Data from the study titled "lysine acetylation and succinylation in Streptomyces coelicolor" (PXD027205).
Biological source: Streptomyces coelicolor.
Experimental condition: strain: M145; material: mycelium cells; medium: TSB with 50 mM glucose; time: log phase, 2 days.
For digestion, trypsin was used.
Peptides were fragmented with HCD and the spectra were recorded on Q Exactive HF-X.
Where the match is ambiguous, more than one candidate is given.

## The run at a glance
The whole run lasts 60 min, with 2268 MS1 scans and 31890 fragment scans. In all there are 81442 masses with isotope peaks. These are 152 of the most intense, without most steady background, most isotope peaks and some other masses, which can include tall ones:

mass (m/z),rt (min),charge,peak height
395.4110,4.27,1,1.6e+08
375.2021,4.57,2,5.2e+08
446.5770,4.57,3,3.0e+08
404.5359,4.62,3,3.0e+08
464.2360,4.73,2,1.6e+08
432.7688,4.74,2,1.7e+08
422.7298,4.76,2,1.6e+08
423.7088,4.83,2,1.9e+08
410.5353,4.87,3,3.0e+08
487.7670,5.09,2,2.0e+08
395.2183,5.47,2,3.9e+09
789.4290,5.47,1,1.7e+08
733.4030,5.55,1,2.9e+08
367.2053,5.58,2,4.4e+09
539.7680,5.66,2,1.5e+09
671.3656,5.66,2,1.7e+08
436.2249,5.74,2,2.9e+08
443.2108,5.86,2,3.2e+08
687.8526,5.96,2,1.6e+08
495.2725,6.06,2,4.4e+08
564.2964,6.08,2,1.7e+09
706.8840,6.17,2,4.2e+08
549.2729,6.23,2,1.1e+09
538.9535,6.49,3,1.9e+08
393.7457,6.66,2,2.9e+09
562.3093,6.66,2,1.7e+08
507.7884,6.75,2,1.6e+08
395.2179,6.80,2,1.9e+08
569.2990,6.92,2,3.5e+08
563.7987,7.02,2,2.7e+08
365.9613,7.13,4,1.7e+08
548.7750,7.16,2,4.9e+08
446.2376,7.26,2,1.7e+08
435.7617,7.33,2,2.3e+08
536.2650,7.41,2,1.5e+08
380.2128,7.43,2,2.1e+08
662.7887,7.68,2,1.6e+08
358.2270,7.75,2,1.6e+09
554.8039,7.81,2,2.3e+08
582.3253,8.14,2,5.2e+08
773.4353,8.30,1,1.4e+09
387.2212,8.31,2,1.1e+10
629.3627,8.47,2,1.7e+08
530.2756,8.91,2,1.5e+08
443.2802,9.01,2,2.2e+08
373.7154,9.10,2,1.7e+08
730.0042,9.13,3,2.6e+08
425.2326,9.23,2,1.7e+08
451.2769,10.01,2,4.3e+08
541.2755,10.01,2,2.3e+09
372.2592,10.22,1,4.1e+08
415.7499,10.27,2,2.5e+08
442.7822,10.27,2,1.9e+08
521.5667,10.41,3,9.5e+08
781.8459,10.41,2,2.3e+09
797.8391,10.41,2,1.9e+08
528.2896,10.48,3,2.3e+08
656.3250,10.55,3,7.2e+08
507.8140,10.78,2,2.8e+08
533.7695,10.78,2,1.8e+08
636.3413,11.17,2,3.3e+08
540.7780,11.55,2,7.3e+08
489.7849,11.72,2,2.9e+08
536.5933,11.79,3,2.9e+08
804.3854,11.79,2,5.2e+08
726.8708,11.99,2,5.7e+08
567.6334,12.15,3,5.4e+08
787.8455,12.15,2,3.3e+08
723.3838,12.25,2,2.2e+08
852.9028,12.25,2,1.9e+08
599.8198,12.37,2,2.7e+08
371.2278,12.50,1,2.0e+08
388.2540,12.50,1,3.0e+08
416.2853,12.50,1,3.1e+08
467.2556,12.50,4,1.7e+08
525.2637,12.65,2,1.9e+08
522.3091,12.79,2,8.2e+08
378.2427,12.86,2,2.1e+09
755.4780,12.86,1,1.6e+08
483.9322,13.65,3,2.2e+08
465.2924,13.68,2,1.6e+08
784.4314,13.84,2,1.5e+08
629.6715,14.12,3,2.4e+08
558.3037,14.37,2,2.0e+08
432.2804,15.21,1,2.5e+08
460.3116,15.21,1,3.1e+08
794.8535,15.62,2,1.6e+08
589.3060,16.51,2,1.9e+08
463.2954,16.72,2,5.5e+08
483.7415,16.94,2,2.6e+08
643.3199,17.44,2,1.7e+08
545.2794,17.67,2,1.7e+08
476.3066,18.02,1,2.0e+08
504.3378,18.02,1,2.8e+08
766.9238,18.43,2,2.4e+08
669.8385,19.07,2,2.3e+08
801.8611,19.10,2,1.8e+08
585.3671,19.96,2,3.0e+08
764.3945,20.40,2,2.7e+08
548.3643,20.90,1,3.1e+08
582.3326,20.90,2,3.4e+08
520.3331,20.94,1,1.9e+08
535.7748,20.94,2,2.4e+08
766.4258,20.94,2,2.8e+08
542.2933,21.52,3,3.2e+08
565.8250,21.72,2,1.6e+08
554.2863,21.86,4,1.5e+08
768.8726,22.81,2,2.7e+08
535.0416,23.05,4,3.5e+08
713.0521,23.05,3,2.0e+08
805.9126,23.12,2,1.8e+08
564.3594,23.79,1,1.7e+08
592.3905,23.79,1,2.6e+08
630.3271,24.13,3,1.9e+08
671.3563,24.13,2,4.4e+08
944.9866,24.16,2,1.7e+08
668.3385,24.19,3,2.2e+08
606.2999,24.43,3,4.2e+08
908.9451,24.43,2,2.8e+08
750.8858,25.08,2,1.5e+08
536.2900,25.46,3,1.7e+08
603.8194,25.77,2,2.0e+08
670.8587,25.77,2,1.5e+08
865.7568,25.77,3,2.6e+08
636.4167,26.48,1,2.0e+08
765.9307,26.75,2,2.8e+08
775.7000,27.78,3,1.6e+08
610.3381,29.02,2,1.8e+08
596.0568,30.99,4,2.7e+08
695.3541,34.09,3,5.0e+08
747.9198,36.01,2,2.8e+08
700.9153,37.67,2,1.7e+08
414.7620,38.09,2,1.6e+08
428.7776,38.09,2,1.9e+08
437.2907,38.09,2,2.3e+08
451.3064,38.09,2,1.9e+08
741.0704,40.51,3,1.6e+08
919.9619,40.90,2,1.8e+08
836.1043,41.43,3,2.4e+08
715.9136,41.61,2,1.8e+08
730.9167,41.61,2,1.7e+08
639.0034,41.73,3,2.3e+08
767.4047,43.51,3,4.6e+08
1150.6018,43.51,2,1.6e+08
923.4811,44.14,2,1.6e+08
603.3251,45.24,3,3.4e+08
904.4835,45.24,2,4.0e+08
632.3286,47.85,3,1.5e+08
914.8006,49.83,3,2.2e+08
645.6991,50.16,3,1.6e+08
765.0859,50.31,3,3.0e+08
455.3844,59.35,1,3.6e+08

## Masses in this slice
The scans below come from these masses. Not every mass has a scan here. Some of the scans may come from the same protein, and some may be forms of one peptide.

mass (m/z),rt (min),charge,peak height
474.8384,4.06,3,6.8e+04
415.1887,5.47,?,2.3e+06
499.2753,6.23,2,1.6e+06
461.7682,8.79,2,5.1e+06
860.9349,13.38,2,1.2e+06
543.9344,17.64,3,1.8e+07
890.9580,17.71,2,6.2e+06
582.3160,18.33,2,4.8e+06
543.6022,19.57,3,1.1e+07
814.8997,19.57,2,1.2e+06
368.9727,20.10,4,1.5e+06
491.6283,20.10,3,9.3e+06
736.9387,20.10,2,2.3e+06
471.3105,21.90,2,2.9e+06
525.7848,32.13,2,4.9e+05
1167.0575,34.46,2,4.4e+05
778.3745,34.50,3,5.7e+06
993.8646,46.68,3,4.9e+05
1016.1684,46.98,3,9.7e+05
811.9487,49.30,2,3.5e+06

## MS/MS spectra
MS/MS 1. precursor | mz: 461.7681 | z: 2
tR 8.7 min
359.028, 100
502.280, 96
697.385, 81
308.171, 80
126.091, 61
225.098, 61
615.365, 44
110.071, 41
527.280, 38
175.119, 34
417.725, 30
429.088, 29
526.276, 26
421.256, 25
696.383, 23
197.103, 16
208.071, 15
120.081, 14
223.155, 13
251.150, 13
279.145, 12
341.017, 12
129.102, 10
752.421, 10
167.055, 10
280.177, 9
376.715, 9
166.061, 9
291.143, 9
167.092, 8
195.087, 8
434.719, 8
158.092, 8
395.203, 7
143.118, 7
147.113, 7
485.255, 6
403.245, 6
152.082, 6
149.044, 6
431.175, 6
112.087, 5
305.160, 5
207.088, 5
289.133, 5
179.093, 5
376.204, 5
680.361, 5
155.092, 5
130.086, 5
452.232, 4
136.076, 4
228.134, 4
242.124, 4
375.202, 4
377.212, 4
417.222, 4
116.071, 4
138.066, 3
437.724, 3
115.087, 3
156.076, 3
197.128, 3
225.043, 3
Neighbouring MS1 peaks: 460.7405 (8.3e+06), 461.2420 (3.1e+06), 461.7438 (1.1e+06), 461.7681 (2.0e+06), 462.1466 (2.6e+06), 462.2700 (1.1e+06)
Peaks accounted for: 175.119 y1 +R; 502.280 y4 +PVM; 615.365 y5 +I; 752.421 y6 +H; 376.715 y6(2+); 308.171 b2 +K(+42.01)H; 421.256 b3 +I; 158.092 y1-17; 289.133 y2-17; 485.255 y4-17; 291.143 b2-17; 403.245 b3-18; 143.118 a1; 280.177 a2; 110.071 Imm-H; 112.087 Imm-R-17; 126.091 Imm-K(ac)-17
Candidate sequences:
* K(+42.01)HIPVMR | 70%
Protein: Cytochrome oxidase subunit I (cydA, Q9ZBY7), if the peptide is right

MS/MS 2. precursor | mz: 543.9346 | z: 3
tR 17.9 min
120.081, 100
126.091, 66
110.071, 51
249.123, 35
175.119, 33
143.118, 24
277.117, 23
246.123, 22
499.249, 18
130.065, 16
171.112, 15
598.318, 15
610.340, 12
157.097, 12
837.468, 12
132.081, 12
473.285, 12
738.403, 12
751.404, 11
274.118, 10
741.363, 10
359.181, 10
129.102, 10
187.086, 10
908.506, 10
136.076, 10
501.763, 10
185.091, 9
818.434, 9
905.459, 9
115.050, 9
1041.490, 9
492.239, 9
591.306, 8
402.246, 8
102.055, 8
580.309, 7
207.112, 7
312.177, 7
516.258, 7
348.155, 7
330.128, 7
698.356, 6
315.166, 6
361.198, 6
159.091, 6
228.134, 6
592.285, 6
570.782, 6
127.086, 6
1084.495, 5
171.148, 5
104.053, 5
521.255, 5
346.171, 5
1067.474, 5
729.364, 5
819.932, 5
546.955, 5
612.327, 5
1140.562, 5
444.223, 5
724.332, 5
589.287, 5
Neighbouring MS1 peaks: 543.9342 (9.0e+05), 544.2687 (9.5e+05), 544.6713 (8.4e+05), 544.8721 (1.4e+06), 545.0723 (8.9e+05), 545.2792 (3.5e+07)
Peaks accounted for: no ion series assigned
Candidate sequences: no peptide assigned

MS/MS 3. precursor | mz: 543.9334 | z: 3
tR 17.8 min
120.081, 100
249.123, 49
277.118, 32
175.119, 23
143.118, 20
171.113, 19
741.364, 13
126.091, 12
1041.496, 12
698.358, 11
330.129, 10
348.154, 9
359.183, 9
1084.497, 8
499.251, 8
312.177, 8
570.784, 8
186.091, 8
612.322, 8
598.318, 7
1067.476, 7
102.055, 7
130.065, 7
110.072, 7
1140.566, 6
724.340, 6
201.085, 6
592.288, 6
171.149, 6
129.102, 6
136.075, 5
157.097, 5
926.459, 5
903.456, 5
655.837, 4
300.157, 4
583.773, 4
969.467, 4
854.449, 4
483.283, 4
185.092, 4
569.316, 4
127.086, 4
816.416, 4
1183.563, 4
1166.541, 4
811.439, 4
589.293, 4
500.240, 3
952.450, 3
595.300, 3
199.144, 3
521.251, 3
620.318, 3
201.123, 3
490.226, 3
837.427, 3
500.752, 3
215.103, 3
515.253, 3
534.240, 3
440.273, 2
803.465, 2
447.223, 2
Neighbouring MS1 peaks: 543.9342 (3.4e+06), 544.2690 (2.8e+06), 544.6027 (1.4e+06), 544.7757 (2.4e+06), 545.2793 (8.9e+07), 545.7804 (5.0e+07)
Peaks accounted for: no ion series assigned
Candidate sequences: not identified

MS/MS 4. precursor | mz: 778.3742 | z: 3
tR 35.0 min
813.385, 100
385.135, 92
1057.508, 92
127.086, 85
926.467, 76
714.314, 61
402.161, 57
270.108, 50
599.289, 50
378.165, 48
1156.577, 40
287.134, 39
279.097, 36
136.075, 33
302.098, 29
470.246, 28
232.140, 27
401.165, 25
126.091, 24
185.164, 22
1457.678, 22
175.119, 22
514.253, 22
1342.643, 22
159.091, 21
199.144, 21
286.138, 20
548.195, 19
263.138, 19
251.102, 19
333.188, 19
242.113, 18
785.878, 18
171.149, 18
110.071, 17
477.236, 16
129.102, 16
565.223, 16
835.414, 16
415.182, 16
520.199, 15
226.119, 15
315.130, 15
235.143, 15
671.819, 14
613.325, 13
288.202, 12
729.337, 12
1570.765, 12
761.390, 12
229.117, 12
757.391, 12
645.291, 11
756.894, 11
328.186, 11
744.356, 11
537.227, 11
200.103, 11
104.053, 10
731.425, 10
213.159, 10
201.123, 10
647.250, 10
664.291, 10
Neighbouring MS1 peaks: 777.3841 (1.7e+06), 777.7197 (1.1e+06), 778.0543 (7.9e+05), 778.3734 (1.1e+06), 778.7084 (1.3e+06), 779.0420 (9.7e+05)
Peaks accounted for: 175.119 y1 +R; 232.140 y2 +G; 333.188 y3 +T; 470.246 y4 +H; 599.289 y5 +E; 714.314 y6 +D; 813.385 y7 +V; 926.467 y8 +I; 1057.508 y9 +M; 1156.577 y10 +V; 1342.643 y12 +GE; 671.819 y12(2+); 1457.678 y13 +D; 729.337 y13(2+); 785.878 y14(2+) +L; 835.414 y15(2+) +V; 287.134 b2 +DK(+43.01); 402.161 b3 +D; 565.223 b4 +Y; 664.291 b5 +V; 270.108 b2-17; 385.135 b3-17; 548.195 b4-17; 537.227 a4; 171.149 VV-28 internal; 185.164 VL-28 internal; 199.144 VV internal; 201.123 LD-28 internal; 213.159 VL internal; 229.117 LD internal; 235.143 YV-28 internal; 251.102 DY-28 internal; 263.138 YV internal; 279.097 DY internal; 286.138 LDG internal; 302.098 DGE internal; 328.186 VLD internal; 378.165 DYV internal; 401.165 DGEV internal; 415.182 LDGE internal; 477.236 DYVV internal; 104.053 Imm-M; 110.071 Imm-H; 136.075 Imm-Y
Candidate sequences:
* DK(+43.01)DYVVLDGEVMIVDEHTGR | 85%
Protein: Protein translocase subunit SecA (secA, P0A4G6)

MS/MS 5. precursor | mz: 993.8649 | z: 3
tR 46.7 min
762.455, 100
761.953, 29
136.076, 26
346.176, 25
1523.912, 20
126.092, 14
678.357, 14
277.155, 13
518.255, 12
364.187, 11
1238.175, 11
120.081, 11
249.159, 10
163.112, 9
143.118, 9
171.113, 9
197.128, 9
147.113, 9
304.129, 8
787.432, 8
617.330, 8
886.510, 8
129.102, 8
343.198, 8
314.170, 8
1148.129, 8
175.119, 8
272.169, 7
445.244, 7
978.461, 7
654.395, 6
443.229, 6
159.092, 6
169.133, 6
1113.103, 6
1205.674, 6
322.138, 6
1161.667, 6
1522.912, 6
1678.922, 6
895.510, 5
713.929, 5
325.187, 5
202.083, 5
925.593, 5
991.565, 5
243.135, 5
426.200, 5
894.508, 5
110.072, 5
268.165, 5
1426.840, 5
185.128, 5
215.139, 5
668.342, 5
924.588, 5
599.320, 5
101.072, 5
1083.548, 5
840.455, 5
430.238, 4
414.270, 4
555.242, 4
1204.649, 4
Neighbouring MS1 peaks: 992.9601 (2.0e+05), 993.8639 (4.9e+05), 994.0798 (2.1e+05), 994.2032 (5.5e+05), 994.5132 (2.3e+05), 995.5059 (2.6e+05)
Peaks accounted for: 147.113 y1 +K; 654.395 y6; 991.565 y9 +THV; 1161.667 y10 +K(+42.01); 1678.922 y15; 1148.129 y21(2+); 1204.649 y22(2+) +I; 171.113 b2 +GL; 443.229 b5 +SNA; 129.102 y1-18; 787.432 y14-18(2+); 426.200 b5-17; 555.242 b6-17; 143.118 a2; 110.072 Imm-H; 120.081 Imm-F; 126.092 Imm-K(ac)-17
Candidate sequences:
* GLSNAEIAADLFVSETTVK(+42.01)THVGHVLTK | 90%
Protein: Two-component response regulator (SCO1654, Q9RJ54)

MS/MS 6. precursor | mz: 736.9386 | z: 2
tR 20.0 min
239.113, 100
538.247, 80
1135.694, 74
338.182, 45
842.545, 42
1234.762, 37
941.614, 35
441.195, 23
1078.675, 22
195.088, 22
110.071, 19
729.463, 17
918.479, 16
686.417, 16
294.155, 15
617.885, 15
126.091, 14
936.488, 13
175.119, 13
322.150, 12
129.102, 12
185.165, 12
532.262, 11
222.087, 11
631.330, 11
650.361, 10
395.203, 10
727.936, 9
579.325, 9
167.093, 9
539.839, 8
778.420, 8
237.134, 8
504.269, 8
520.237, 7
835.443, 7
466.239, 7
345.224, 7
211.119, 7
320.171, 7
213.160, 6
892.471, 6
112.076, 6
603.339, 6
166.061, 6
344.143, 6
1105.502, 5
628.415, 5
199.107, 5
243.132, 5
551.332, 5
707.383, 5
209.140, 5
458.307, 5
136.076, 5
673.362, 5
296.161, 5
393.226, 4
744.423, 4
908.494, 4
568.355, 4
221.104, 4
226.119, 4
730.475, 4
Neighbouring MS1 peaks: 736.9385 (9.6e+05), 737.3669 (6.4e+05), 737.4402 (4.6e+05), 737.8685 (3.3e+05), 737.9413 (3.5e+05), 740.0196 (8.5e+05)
Peaks accounted for: 175.119 y1 +R; 345.224 y3 +GL; 458.307 y4 +L; 628.415 y5 +K(+42.01); 729.463 y6 +T; 842.545 y7 +L; 941.614 y8 +V; 1078.675 y9 +H; 539.839 y9(2+); 1135.694 y10 +G; 568.355 y10(2+); 1234.762 y11 +V; 617.885 y11(2+); 686.417 y12(2+) +H; 239.113 b2 +TH; 338.182 b3 +V; 395.203 b4 +G; 532.262 b5 +H; 631.330 b6 +V; 221.104 b2-18; 320.171 b3-18; 211.119 a2; 504.269 a5; 603.339 a6; 727.936 precursor-18(2+); 167.093 GH-28 internal; 185.165 VL-28 internal; 195.088 GH internal; 209.140 HV-28 internal; 213.160 VL internal; 237.134 HV internal; 294.155 HVG internal; 393.226 VGHV internal; 110.071 Imm-H; 126.091 Imm-K(ac)-17
Candidate sequences:
* THVGHVLTK(+42.01)LGLR | 99%
Protein: Two-component response regulator (SCO1654, Q9RJ54)

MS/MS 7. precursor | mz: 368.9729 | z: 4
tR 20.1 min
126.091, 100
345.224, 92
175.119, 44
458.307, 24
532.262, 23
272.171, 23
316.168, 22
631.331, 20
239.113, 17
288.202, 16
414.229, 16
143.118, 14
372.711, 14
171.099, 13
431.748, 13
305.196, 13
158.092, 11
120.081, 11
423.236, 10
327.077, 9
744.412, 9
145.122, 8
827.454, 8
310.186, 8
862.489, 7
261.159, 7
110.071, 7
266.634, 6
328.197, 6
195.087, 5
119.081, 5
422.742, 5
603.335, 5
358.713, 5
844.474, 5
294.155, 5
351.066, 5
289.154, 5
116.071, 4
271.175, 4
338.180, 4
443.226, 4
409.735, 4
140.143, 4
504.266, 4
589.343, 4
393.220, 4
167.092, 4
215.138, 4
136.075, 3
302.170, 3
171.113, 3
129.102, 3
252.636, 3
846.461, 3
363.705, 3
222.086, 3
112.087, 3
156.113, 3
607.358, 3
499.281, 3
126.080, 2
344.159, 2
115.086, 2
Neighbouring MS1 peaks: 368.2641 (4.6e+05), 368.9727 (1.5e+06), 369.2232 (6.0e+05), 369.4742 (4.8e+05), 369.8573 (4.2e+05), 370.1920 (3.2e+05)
The same neutral mass as scan 6, in a different charge state and at about the same time. Shared peaks include that scan's b2, b3, b5, b6, y1, y3 and y4.
Peaks accounted for: 175.119 y1 +R; 288.202 y2 +L; 345.224 y3 +G; 458.307 y4 +L; 239.113 b2 +TH; 338.180 b3 +V; 532.262 b5 +GH; 266.634 b5(2+); 631.331 b6 +V; 316.168 b6(2+); 744.412 b7 +L; 372.711 b7(2+); 423.236 b8(2+) +T; 158.092 y1-17; 271.175 y2-17; 328.197 y3-17; 363.705 b7-18(2+); 827.454 b8-18; 414.229 b8-18(2+); 499.281 b9-18(2+); 310.186 a3; 504.266 a5; 603.335 a6; 167.092 GH-28 internal; 171.113 LG internal; 195.087 GH internal; 215.138 LT internal; 294.155 HVG internal; 110.071 Imm-H; 112.087 Imm-R-17; 126.091 Imm-K(ac)-17; 143.118 Imm-K(ac)
Candidate sequences:
* THVGHVLTK(+42.01)LGLR | 99%
Protein: Two-component response regulator (SCO1654, Q9RJ54)

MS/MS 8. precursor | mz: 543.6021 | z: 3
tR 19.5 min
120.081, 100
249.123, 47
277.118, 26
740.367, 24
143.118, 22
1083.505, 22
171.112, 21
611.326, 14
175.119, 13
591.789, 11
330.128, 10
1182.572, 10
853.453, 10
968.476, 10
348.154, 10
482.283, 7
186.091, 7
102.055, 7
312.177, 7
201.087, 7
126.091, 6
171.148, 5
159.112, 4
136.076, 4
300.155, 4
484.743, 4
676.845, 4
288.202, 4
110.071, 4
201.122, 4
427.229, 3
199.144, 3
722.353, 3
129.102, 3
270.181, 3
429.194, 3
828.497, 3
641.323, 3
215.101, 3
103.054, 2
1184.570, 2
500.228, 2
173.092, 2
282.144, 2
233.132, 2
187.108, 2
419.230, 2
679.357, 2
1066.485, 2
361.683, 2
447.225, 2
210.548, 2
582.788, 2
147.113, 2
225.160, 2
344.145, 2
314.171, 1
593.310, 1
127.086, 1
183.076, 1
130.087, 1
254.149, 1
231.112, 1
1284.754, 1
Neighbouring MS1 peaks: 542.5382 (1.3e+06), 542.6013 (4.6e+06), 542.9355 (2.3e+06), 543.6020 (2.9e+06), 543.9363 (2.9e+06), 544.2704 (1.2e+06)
Peaks accounted for: 175.119 y1 +R; 312.177 y2 +H; 482.283 y3 +K(+42.01); 611.326 y4 +E; 740.367 y5 +E; 853.453 y6 +I; 427.229 y6(2+); 968.476 y7 +D; 484.743 y7(2+); 1083.505 y8 +D; 1182.572 y9 +V; 591.789 y9(2+); 641.323 y10(2+) +V; 676.845 y11(2+) +A; 277.118 b2 +FE; 348.154 b3 +A; 447.225 b4 +V; 233.132 y3-17(2+); 593.310 y4-18; 722.353 y5-18; 361.683 y5-18(2+); 1066.485 y8-17; 582.788 y9-18(2+); 249.123 a2; 419.230 a4; 171.112 AV internal; 171.148 VV-28 internal; 173.092 EA-28 internal; 183.076 EA-18 internal; 187.108 VD-28 internal; 199.144 VV internal; 201.087 EA internal; 215.101 VD internal; 270.181 AVV internal; 282.144 EK(+42.01)-18 internal; 300.155 EK(+42.01) internal; 314.171 VVD internal; 330.128 VDD internal; 344.145 DDI internal; 429.194 EEK(+42.01) internal; 102.055 Imm-E; 110.071 Imm-H; 120.081 Imm-F; 126.091 Imm-K(ac)-17; 143.118 Imm-K(ac)
Candidate sequences:
* FEAVVDDIEEK(+42.01)HR | 99%
Protein: Protein translocase subunit SecA (secA, P0A4G6)

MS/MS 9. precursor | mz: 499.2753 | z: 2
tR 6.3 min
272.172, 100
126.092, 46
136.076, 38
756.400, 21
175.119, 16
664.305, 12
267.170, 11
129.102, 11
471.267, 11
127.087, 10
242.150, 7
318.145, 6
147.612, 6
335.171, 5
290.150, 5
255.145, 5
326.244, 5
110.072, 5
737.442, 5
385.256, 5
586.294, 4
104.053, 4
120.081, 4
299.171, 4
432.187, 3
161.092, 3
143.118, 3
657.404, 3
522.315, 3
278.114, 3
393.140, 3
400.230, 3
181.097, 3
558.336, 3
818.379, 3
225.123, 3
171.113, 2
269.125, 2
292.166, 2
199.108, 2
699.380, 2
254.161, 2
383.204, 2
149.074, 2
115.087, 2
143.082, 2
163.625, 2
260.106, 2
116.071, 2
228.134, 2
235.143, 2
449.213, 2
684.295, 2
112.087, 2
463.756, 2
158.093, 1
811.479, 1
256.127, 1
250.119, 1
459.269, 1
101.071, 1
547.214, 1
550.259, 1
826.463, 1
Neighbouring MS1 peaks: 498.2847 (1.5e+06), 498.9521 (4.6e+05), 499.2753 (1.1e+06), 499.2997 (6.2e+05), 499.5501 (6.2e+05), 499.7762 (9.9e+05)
Peaks accounted for: 175.119 y1 +R; 400.230 y3 +PQ; 471.267 y4 +A; 586.294 y5 +D; 699.380 y6 +L; 756.400 y7 +G; 463.756 y8(2+) +K(+42.01); 242.150 b2 +AK(+42.01); 299.171 b3 +G; 158.093 y1-17; 383.204 y3-17; 225.123 b2-17; 101.071 Imm-Q; 112.087 Imm-R-17; 126.092 Imm-K(ac)-17; 143.118 Imm-K(ac)
Candidate sequences:
* AK(+42.01)GLDAPQR | 90%
* AK(+42.01)GLDAQPR | 10%
These differ by one swap of neighbours.
Protein: Protein translocase subunit SecA (secA, P0A4G6)

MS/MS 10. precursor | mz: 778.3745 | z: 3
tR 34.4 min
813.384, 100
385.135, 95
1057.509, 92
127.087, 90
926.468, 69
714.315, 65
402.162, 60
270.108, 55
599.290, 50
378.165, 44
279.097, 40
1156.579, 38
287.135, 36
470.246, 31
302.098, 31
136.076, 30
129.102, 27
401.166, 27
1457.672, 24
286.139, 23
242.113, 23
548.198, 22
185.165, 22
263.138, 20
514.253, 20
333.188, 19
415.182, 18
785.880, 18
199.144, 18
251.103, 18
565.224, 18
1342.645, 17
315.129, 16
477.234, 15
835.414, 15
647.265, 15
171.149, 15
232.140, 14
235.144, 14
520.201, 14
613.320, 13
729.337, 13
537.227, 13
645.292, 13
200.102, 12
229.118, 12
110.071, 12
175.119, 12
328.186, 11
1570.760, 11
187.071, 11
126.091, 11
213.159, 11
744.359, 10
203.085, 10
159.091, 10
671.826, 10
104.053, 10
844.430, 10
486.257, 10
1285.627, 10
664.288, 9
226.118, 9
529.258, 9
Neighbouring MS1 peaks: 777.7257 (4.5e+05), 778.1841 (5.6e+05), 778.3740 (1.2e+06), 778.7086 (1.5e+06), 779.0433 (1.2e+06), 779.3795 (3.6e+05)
Same precursor as scan 4. Shared peaks include that scan's y9, y10, y12, y12(2+), y13, y13(2+), y14(2+) and y15(2+).
Peaks accounted for: 175.119 y1 +R; 232.140 y2 +G; 333.188 y3 +T; 470.246 y4 +H; 599.290 y5 +E; 714.315 y6 +D; 813.384 y7 +V; 926.468 y8 +I; 1057.509 y9 +M; 529.258 y9(2+); 1156.579 y10 +V; 1285.627 y11 +E; 1342.645 y12 +G; 671.826 y12(2+); 1457.672 y13 +D; 729.337 y13(2+); 1570.760 y14 +L; 785.880 y14(2+); 835.414 y15(2+) +V; 287.135 b2 +DK(+43.01); 402.162 b3 +D; 565.224 b4 +Y; 664.288 b5 +V; 270.108 b2-17; 385.135 b3-17; 548.198 b4-17; 647.265 b5-17; 537.227 a4; 171.149 VV-28 internal; 185.165 VL-28 internal; 187.071 GE internal; 199.144 VV internal; 213.159 VL internal; 229.118 LD internal; 235.144 YV-28 internal; 251.103 DY-28 internal; 263.138 YV internal; 279.097 DY internal; 286.139 LDG internal; 302.098 DGE internal; 328.186 VLD internal; 378.165 DYV internal; 401.166 DGEV internal; 415.182 LDGE internal; 477.234 DYVV internal; 104.053 Imm-M; 110.071 Imm-H; 136.076 Imm-Y
Candidate sequences:
* DK(+43.01)DYVVLDGEVMIVDEHTGR | 85%
* (+43.01)-DKDYVVLDGEVMIVDEHTGR | 5%
The peaks do not settle the modification site.
Protein: Protein translocase subunit SecA (secA, P0A4G6)

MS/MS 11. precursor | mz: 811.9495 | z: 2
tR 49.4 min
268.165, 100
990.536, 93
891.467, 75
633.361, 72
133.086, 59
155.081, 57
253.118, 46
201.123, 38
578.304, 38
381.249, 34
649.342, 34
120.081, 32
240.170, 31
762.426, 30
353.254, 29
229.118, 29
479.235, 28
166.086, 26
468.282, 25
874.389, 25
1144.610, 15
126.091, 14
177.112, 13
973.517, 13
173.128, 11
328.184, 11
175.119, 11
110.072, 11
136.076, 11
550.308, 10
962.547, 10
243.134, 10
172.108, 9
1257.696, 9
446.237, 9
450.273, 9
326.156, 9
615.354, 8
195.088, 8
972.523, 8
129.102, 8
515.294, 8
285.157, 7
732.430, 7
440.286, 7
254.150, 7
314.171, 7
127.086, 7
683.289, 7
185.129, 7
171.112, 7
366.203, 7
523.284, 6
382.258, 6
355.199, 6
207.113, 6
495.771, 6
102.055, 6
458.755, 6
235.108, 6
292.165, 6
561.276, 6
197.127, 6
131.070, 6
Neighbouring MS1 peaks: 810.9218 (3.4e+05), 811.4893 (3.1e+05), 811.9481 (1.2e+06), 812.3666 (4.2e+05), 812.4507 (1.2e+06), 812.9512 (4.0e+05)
Peaks accounted for: 166.086 y1 +F; 253.118 y2 +S; 366.203 y3 +L; 633.361 y6 +PGL; 732.430 y7 +V; 195.088 b2 +GH; 479.235 b4 +NK(+42.01); 578.304 b5 +V; 649.342 b6 +A; 762.426 b7 +L; 891.467 b8 +E; 446.237 b8(2+); 990.536 b9 +V; 495.771 b9(2+); 1144.610 b11 +PG; 1257.696 b12 +L; 235.108 y2-18; 615.354 y6-18; 561.276 b5-17; 972.523 b9-18; 973.517 b9-17; 550.308 a5; 962.547 a9; 127.086 PG-28 internal; 155.081 PG internal; 171.112 VA internal; 173.128 LS-28 internal; 185.129 AL internal; 197.127 VP internal; 201.123 LS internal; 229.118 EV internal; 243.134 LE internal; 254.150 VPG internal; 268.165 PGL internal; 285.157 NK(+42.01) internal; 314.171 ALE internal; 381.249 PGLL internal; 468.282 PGLLS internal; 102.055 Imm-E; 110.072 Imm-H; 120.081 Imm-F; 126.091 Imm-K(ac)-17
Candidate sequences:
* GHNK(+42.01)VALEVPGLLSF | 99%
Protein: Cytochrome oxidase subunit I (cydA, Q9ZBY7)

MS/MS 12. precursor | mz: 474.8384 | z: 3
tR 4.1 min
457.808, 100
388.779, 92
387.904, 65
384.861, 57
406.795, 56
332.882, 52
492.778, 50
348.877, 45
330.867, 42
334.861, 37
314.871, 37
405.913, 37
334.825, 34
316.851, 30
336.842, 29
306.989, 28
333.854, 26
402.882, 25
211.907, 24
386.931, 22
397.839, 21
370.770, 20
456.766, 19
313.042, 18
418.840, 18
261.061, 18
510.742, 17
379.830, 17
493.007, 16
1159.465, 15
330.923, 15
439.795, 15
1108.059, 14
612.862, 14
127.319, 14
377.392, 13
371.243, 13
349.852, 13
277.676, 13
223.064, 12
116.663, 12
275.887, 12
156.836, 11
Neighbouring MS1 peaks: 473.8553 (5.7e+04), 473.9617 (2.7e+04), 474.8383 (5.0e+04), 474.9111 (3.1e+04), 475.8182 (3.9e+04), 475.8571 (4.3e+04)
Peaks accounted for: no ion series assigned
Candidate sequences: none found

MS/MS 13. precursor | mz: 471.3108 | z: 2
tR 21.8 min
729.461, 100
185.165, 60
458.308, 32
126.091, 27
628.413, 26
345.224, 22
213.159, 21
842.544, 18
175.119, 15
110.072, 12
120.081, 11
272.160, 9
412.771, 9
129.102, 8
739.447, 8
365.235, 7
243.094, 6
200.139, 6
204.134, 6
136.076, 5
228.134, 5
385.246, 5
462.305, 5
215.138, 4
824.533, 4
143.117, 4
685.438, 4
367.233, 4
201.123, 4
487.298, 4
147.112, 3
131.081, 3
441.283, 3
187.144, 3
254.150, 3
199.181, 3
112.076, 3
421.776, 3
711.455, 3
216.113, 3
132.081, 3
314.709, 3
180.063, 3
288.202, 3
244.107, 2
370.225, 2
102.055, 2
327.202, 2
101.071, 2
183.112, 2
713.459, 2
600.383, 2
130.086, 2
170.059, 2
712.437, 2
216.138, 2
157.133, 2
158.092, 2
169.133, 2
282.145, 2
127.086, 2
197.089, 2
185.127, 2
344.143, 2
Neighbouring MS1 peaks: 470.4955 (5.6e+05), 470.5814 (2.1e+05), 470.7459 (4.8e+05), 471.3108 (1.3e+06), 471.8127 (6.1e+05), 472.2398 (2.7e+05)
Relative to scan 7, the neutral mass is about 531.26 Da lighter. Recurring here: scan 7's y1, y2, y3 and y4. Moved by the same mass: scan 7's b7 to 213.159 (b2 here).
Peaks accounted for: 175.119 y1 +R; 288.202 y2 +L; 345.224 y3 +G; 458.308 y4 +L; 628.413 y5 +K(+42.01); 314.709 y5(2+); 729.461 y6 +T; 365.235 y6(2+); 842.544 y7 +L; 421.776 y7(2+); 213.159 b2 +VL; 158.092 y1-17; 441.283 y4-17; 711.455 y6-18; 712.437 y6-17; 824.533 y7-18; 412.771 y7-18(2+); 185.165 a2; 462.305 precursor-18(2+); 187.144 LT-28 internal; 215.138 LT internal; 254.150 TK(+42.01)-18 internal; 272.160 TK(+42.01) internal; 367.233 LTK(+42.01)-18 internal; 385.246 LTK(+42.01) internal; 126.091 Imm-K(ac)-17; 143.117 Imm-K(ac)
Candidate sequences:
* VLTK(+42.01)LGLR | 99%
Protein: Two-component response regulator (SCO1654, Q9RJ54)

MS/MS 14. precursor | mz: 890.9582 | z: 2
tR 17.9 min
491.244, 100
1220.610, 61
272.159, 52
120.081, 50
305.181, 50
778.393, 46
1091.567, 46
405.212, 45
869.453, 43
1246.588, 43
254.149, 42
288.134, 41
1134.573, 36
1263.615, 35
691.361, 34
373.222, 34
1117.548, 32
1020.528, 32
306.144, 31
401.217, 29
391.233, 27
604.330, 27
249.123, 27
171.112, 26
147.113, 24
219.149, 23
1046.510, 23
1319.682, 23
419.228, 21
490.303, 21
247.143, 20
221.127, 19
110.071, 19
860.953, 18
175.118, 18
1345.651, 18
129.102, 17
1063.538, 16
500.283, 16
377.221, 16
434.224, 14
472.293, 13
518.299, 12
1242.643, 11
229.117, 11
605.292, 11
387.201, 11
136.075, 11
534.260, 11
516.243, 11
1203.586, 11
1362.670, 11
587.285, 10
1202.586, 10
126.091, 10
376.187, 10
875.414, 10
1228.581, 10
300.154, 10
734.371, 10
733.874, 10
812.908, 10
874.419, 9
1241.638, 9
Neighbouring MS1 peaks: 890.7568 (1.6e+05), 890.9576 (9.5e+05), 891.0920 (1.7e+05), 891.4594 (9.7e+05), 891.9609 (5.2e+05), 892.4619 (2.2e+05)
Peaks accounted for: no ion series assigned
Candidate sequences: unknown

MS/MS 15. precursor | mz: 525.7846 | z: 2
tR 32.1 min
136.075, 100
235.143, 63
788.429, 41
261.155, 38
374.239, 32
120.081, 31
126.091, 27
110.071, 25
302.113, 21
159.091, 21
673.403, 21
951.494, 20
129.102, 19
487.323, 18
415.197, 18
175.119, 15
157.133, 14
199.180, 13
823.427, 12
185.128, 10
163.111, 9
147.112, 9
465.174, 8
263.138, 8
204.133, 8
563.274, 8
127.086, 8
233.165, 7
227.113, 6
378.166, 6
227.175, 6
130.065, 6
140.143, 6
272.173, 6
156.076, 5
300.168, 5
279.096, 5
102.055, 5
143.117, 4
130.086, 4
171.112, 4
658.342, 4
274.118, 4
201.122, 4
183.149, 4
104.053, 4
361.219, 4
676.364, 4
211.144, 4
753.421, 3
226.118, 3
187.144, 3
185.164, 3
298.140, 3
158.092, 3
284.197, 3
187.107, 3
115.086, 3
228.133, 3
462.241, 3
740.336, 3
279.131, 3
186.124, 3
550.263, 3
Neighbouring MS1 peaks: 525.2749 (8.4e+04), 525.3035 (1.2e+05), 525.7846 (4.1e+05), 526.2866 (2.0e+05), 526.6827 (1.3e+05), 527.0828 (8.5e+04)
Peaks accounted for: 147.112 y1 +K; 204.133 y2 +G; 261.155 y3 +G; 374.239 y4 +L; 487.323 y5 +L; 673.403 y6 +W; 788.429 y7 +D; 951.494 y8 +Y; 263.138 b2 +VY; 378.166 b3 +D; 129.102 y1-18; 130.086 y1-17; 186.124 y2-18; 187.107 y2-17; 235.143 a2; 143.117 LG-28 internal; 171.112 LG internal; 199.180 LL-28 internal; 227.175 LL internal; 228.133 LGG internal; 272.173 WL-28 internal; 274.118 DW-28 internal; 279.096 YD internal; 284.197 LLG internal; 300.168 WL internal; 302.113 DW internal; 415.197 DWL internal; 465.174 YDW internal; 136.075 Imm-Y; 159.091 Imm-W
Candidate sequences:
* VYDWLLGGK | 99%
Protein: SAM-dependent methyltransferase (SCO7404, Q9L173)

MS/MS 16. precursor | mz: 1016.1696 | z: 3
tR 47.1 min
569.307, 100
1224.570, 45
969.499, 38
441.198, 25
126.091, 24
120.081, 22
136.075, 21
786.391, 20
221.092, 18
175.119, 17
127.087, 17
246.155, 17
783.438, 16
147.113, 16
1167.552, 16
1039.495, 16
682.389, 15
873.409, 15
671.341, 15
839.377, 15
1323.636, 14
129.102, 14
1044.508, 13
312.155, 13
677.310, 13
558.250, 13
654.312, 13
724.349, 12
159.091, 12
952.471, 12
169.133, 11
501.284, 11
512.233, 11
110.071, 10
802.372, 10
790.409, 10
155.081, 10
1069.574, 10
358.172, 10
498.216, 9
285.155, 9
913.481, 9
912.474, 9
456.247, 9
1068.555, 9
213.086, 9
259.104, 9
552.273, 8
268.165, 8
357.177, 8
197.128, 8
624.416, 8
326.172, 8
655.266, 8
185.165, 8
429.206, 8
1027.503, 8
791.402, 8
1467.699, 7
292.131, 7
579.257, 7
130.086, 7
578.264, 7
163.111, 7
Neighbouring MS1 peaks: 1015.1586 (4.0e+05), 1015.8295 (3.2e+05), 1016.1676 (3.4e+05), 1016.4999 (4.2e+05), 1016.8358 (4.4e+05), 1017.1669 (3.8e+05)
Peaks accounted for: 175.119 y1 +R; 246.155 y2 +A; 569.307 y5 +PPE; 285.155 y5(2+); 682.389 y6 +L; 783.438 y7 +T; 912.474 y8 +E; 969.499 y9 +G; 1068.555 y10 +V; 790.409 b6; 358.172 y3-17; 552.273 y5-17; 952.471 y9-17; 312.155 PVD internal; 357.177 EAVG internal; 441.198 PVDE internal; 512.233 PVDEA internal; 578.264 YDWL internal; 126.091 Imm-K(ac)-17; 136.075 Imm-Y; 159.091 Imm-W; 913.481 y8 isotope
Candidate sequences:
* VYDWLLGGK(+42.01)DNYPVDEAVGETLPPEAR isolated at M+1 | 90%
Protein: SAM-dependent methyltransferase (SCO7404, Q9L173)

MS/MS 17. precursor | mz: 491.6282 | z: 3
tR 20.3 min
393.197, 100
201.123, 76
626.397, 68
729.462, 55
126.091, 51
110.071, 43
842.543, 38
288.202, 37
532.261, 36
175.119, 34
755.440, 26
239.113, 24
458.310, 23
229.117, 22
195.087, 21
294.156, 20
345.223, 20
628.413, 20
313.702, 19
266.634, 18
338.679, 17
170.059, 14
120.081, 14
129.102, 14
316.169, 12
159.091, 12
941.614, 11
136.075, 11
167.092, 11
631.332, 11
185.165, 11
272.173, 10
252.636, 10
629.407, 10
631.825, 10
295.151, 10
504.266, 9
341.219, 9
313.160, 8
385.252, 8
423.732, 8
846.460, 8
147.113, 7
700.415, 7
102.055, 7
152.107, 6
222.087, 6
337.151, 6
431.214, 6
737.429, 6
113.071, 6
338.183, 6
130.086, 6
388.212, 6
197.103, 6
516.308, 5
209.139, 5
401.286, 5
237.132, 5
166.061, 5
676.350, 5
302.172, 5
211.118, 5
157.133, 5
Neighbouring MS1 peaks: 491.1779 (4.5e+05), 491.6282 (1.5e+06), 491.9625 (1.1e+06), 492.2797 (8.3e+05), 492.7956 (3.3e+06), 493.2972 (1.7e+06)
Same neutral mass as scan 6, at another charge and at about the same time. The peaks in common include that scan's b6, y1, y3, y4, y5, y6, y7 and y8.
Peaks accounted for: 175.119 y1 +R; 288.202 y2 +L; 345.223 y3 +G; 458.310 y4 +L; 628.413 y5 +K(+42.01); 729.462 y6 +T; 842.543 y7 +L; 941.614 y8 +V; 239.113 b2 +TH; 338.183 b3 +V; 532.261 b5 +GH; 266.634 b5(2+); 631.332 b6 +V; 316.169 b6(2+); 211.118 a2; 504.266 a5; 294.156 HVG internal; 341.219 K(+42.01)LG internal; 431.214 HVGH internal; 110.071 Imm-H; 126.091 Imm-K(ac)-17
Candidate sequences:
* THVGHVLTK(+42.01)LGLR | 99%
Protein: Two-component response regulator (SCO1654, Q9RJ54)

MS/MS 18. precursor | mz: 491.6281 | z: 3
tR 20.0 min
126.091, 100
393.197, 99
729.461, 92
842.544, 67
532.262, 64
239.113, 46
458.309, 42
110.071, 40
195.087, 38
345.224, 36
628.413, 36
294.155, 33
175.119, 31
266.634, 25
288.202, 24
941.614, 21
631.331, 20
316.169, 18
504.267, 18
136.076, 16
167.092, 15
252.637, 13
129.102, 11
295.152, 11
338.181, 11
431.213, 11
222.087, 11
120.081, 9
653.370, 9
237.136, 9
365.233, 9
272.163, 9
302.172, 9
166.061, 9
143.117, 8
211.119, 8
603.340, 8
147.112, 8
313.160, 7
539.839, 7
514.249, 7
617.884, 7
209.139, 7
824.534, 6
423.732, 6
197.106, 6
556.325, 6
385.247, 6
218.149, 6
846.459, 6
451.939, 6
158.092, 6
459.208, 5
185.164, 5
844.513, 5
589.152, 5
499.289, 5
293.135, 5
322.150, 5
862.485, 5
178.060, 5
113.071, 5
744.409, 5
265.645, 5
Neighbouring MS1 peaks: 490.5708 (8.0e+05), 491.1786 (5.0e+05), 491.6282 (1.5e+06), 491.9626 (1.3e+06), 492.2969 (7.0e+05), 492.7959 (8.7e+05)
The same neutral mass as scan 7, in a different charge state and at about the same time. Recurring here: scan 7's b5(2+), b6, b6(2+), b7, y1, y2, y3 and y4.
Peaks accounted for: 175.119 y1 +R; 288.202 y2 +L; 345.224 y3 +G; 458.309 y4 +L; 628.413 y5 +K(+42.01); 729.461 y6 +T; 365.233 y6(2+); 842.544 y7 +L; 941.614 y8 +V; 539.839 y9(2+) +H; 617.884 y11(2+) +VG; 239.113 b2 +TH; 338.181 b3 +V; 532.262 b5 +GH; 266.634 b5(2+); 631.331 b6 +V; 316.169 b6(2+); 744.409 b7 +L; 158.092 y1-17; 824.534 y7-18; 514.249 b5-18; 211.119 a2; 504.267 a5; 603.340 a6; 167.092 GH-28 internal; 195.087 GH internal; 209.139 HV-28 internal; 237.136 HV internal; 294.155 HVG internal; 385.247 LTK(+42.01) internal; 431.213 HVGH internal; 110.071 Imm-H; 126.091 Imm-K(ac)-17; 143.117 Imm-K(ac)
Candidate sequences:
* THVGHVLTK(+42.01)LGLR | 99%
Protein: Two-component response regulator (SCO1654, Q9RJ54)

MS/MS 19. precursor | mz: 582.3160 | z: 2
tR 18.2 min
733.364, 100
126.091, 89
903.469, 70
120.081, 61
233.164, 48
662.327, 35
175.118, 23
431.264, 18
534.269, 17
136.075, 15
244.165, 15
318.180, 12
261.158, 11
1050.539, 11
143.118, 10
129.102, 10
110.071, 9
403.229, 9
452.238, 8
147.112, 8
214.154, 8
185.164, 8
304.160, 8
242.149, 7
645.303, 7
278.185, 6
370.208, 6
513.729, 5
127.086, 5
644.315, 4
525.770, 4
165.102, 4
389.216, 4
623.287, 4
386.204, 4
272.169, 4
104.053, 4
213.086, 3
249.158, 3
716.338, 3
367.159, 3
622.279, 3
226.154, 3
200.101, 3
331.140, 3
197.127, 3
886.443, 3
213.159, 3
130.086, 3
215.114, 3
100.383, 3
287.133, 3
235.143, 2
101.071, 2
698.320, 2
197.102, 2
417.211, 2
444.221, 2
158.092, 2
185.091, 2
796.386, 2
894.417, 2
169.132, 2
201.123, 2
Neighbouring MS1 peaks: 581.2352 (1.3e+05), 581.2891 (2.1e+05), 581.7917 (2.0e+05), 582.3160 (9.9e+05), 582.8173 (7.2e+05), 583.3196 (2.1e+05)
Peaks accounted for: 175.118 y1 +R; 304.160 y2 +E; 403.229 y3 +V; 534.269 y4 +M; 662.327 y5 +Q; 733.364 y6 +A; 903.469 y7 +K(+42.01); 452.238 y7(2+); 1050.539 y8 +F; 525.770 y8(2+); 261.158 b2 +LF; 431.264 b3 +K(+42.01); 158.092 y1-17; 287.133 y2-17; 386.204 y3-17; 644.315 y5-18; 645.303 y5-17; 716.338 y6-17; 886.443 y7-17; 233.164 a2; 200.101 AQ internal; 214.154 K(+42.01)A-28 internal; 242.149 K(+42.01)A internal; 318.180 FK(+42.01) internal; 331.140 AQM internal; 370.208 K(+42.01)AQ internal; 389.216 FK(+42.01)A internal; 101.071 Imm-Q; 104.053 Imm-M; 120.081 Imm-F; 126.091 Imm-K(ac)-17; 143.118 Imm-K(ac)
Candidate sequences:
* LFK(+42.01)AQMVER | 99%
Protein: Protein translocase subunit SecA (secA, P0A4G6)

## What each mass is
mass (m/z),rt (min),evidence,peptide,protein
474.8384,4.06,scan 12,no label,-
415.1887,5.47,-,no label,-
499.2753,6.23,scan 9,AK(+42.01)GLDAPQR,secA
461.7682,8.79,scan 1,K(+42.01)HIPVMR (uncertain),"cydA, if the peptide is right"
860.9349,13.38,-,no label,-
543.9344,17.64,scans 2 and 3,no label,-
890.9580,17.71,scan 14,no label,-
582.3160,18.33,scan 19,LFK(+42.01)AQMVER,secA
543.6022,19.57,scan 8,FEAVVDDIEEK(+42.01)HR,secA
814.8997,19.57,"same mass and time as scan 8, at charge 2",FEAVVDDIEEK(+42.01)HR,secA
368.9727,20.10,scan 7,THVGHVLTK(+42.01)LGLR,Two-component response regulator (Q9RJ54)
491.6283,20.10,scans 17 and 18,THVGHVLTK(+42.01)LGLR,Two-component response regulator (Q9RJ54)
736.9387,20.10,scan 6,THVGHVLTK(+42.01)LGLR,Two-component response regulator (Q9RJ54)
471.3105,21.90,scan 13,VLTK(+42.01)LGLR,Two-component response regulator (Q9RJ54)
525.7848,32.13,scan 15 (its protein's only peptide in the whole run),VYDWLLGGK,SAM-dependent methyltransferase (Q9L173) (rests on one peptide)
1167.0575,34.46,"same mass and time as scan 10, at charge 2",DK(+43.01)DYVVLDGEVMIVDEHTGR (site uncertain),secA
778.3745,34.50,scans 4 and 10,DK(+43.01)DYVVLDGEVMIVDEHTGR,secA
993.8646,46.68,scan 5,GLSNAEIAADLFVSETTVK(+42.01)THVGHVLTK,Two-component response regulator (Q9RJ54)
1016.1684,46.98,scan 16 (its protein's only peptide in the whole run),VYDWLLGGK(+42.01)DNYPVDEAVGETLPPEAR isolated at M+1,SAM-dependent methyltransferase (Q9L173) (rests on one peptide)
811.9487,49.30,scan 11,GHNK(+42.01)VALEVPGLLSF,cydA

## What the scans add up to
- Scans 4, 8, 9, 10 and 19: 4 peptides of Protein translocase subunit SecA (secA, P0A4G6). These scans cover residues 315-334, 437-449, 614-622 and 888-896 of its 947 residues.
- Scans 5, 6, 7, 13, 17 and 18: 3 peptides of Two-component response regulator (SCO1654, Q9RJ54). These scans cover residues 172-203 of its 223 residues.
- Scans 15 and 16: 2 peptides of SAM-dependent methyltransferase (SCO7404, Q9L173). These scans cover residues 21-47 of its 263 residues.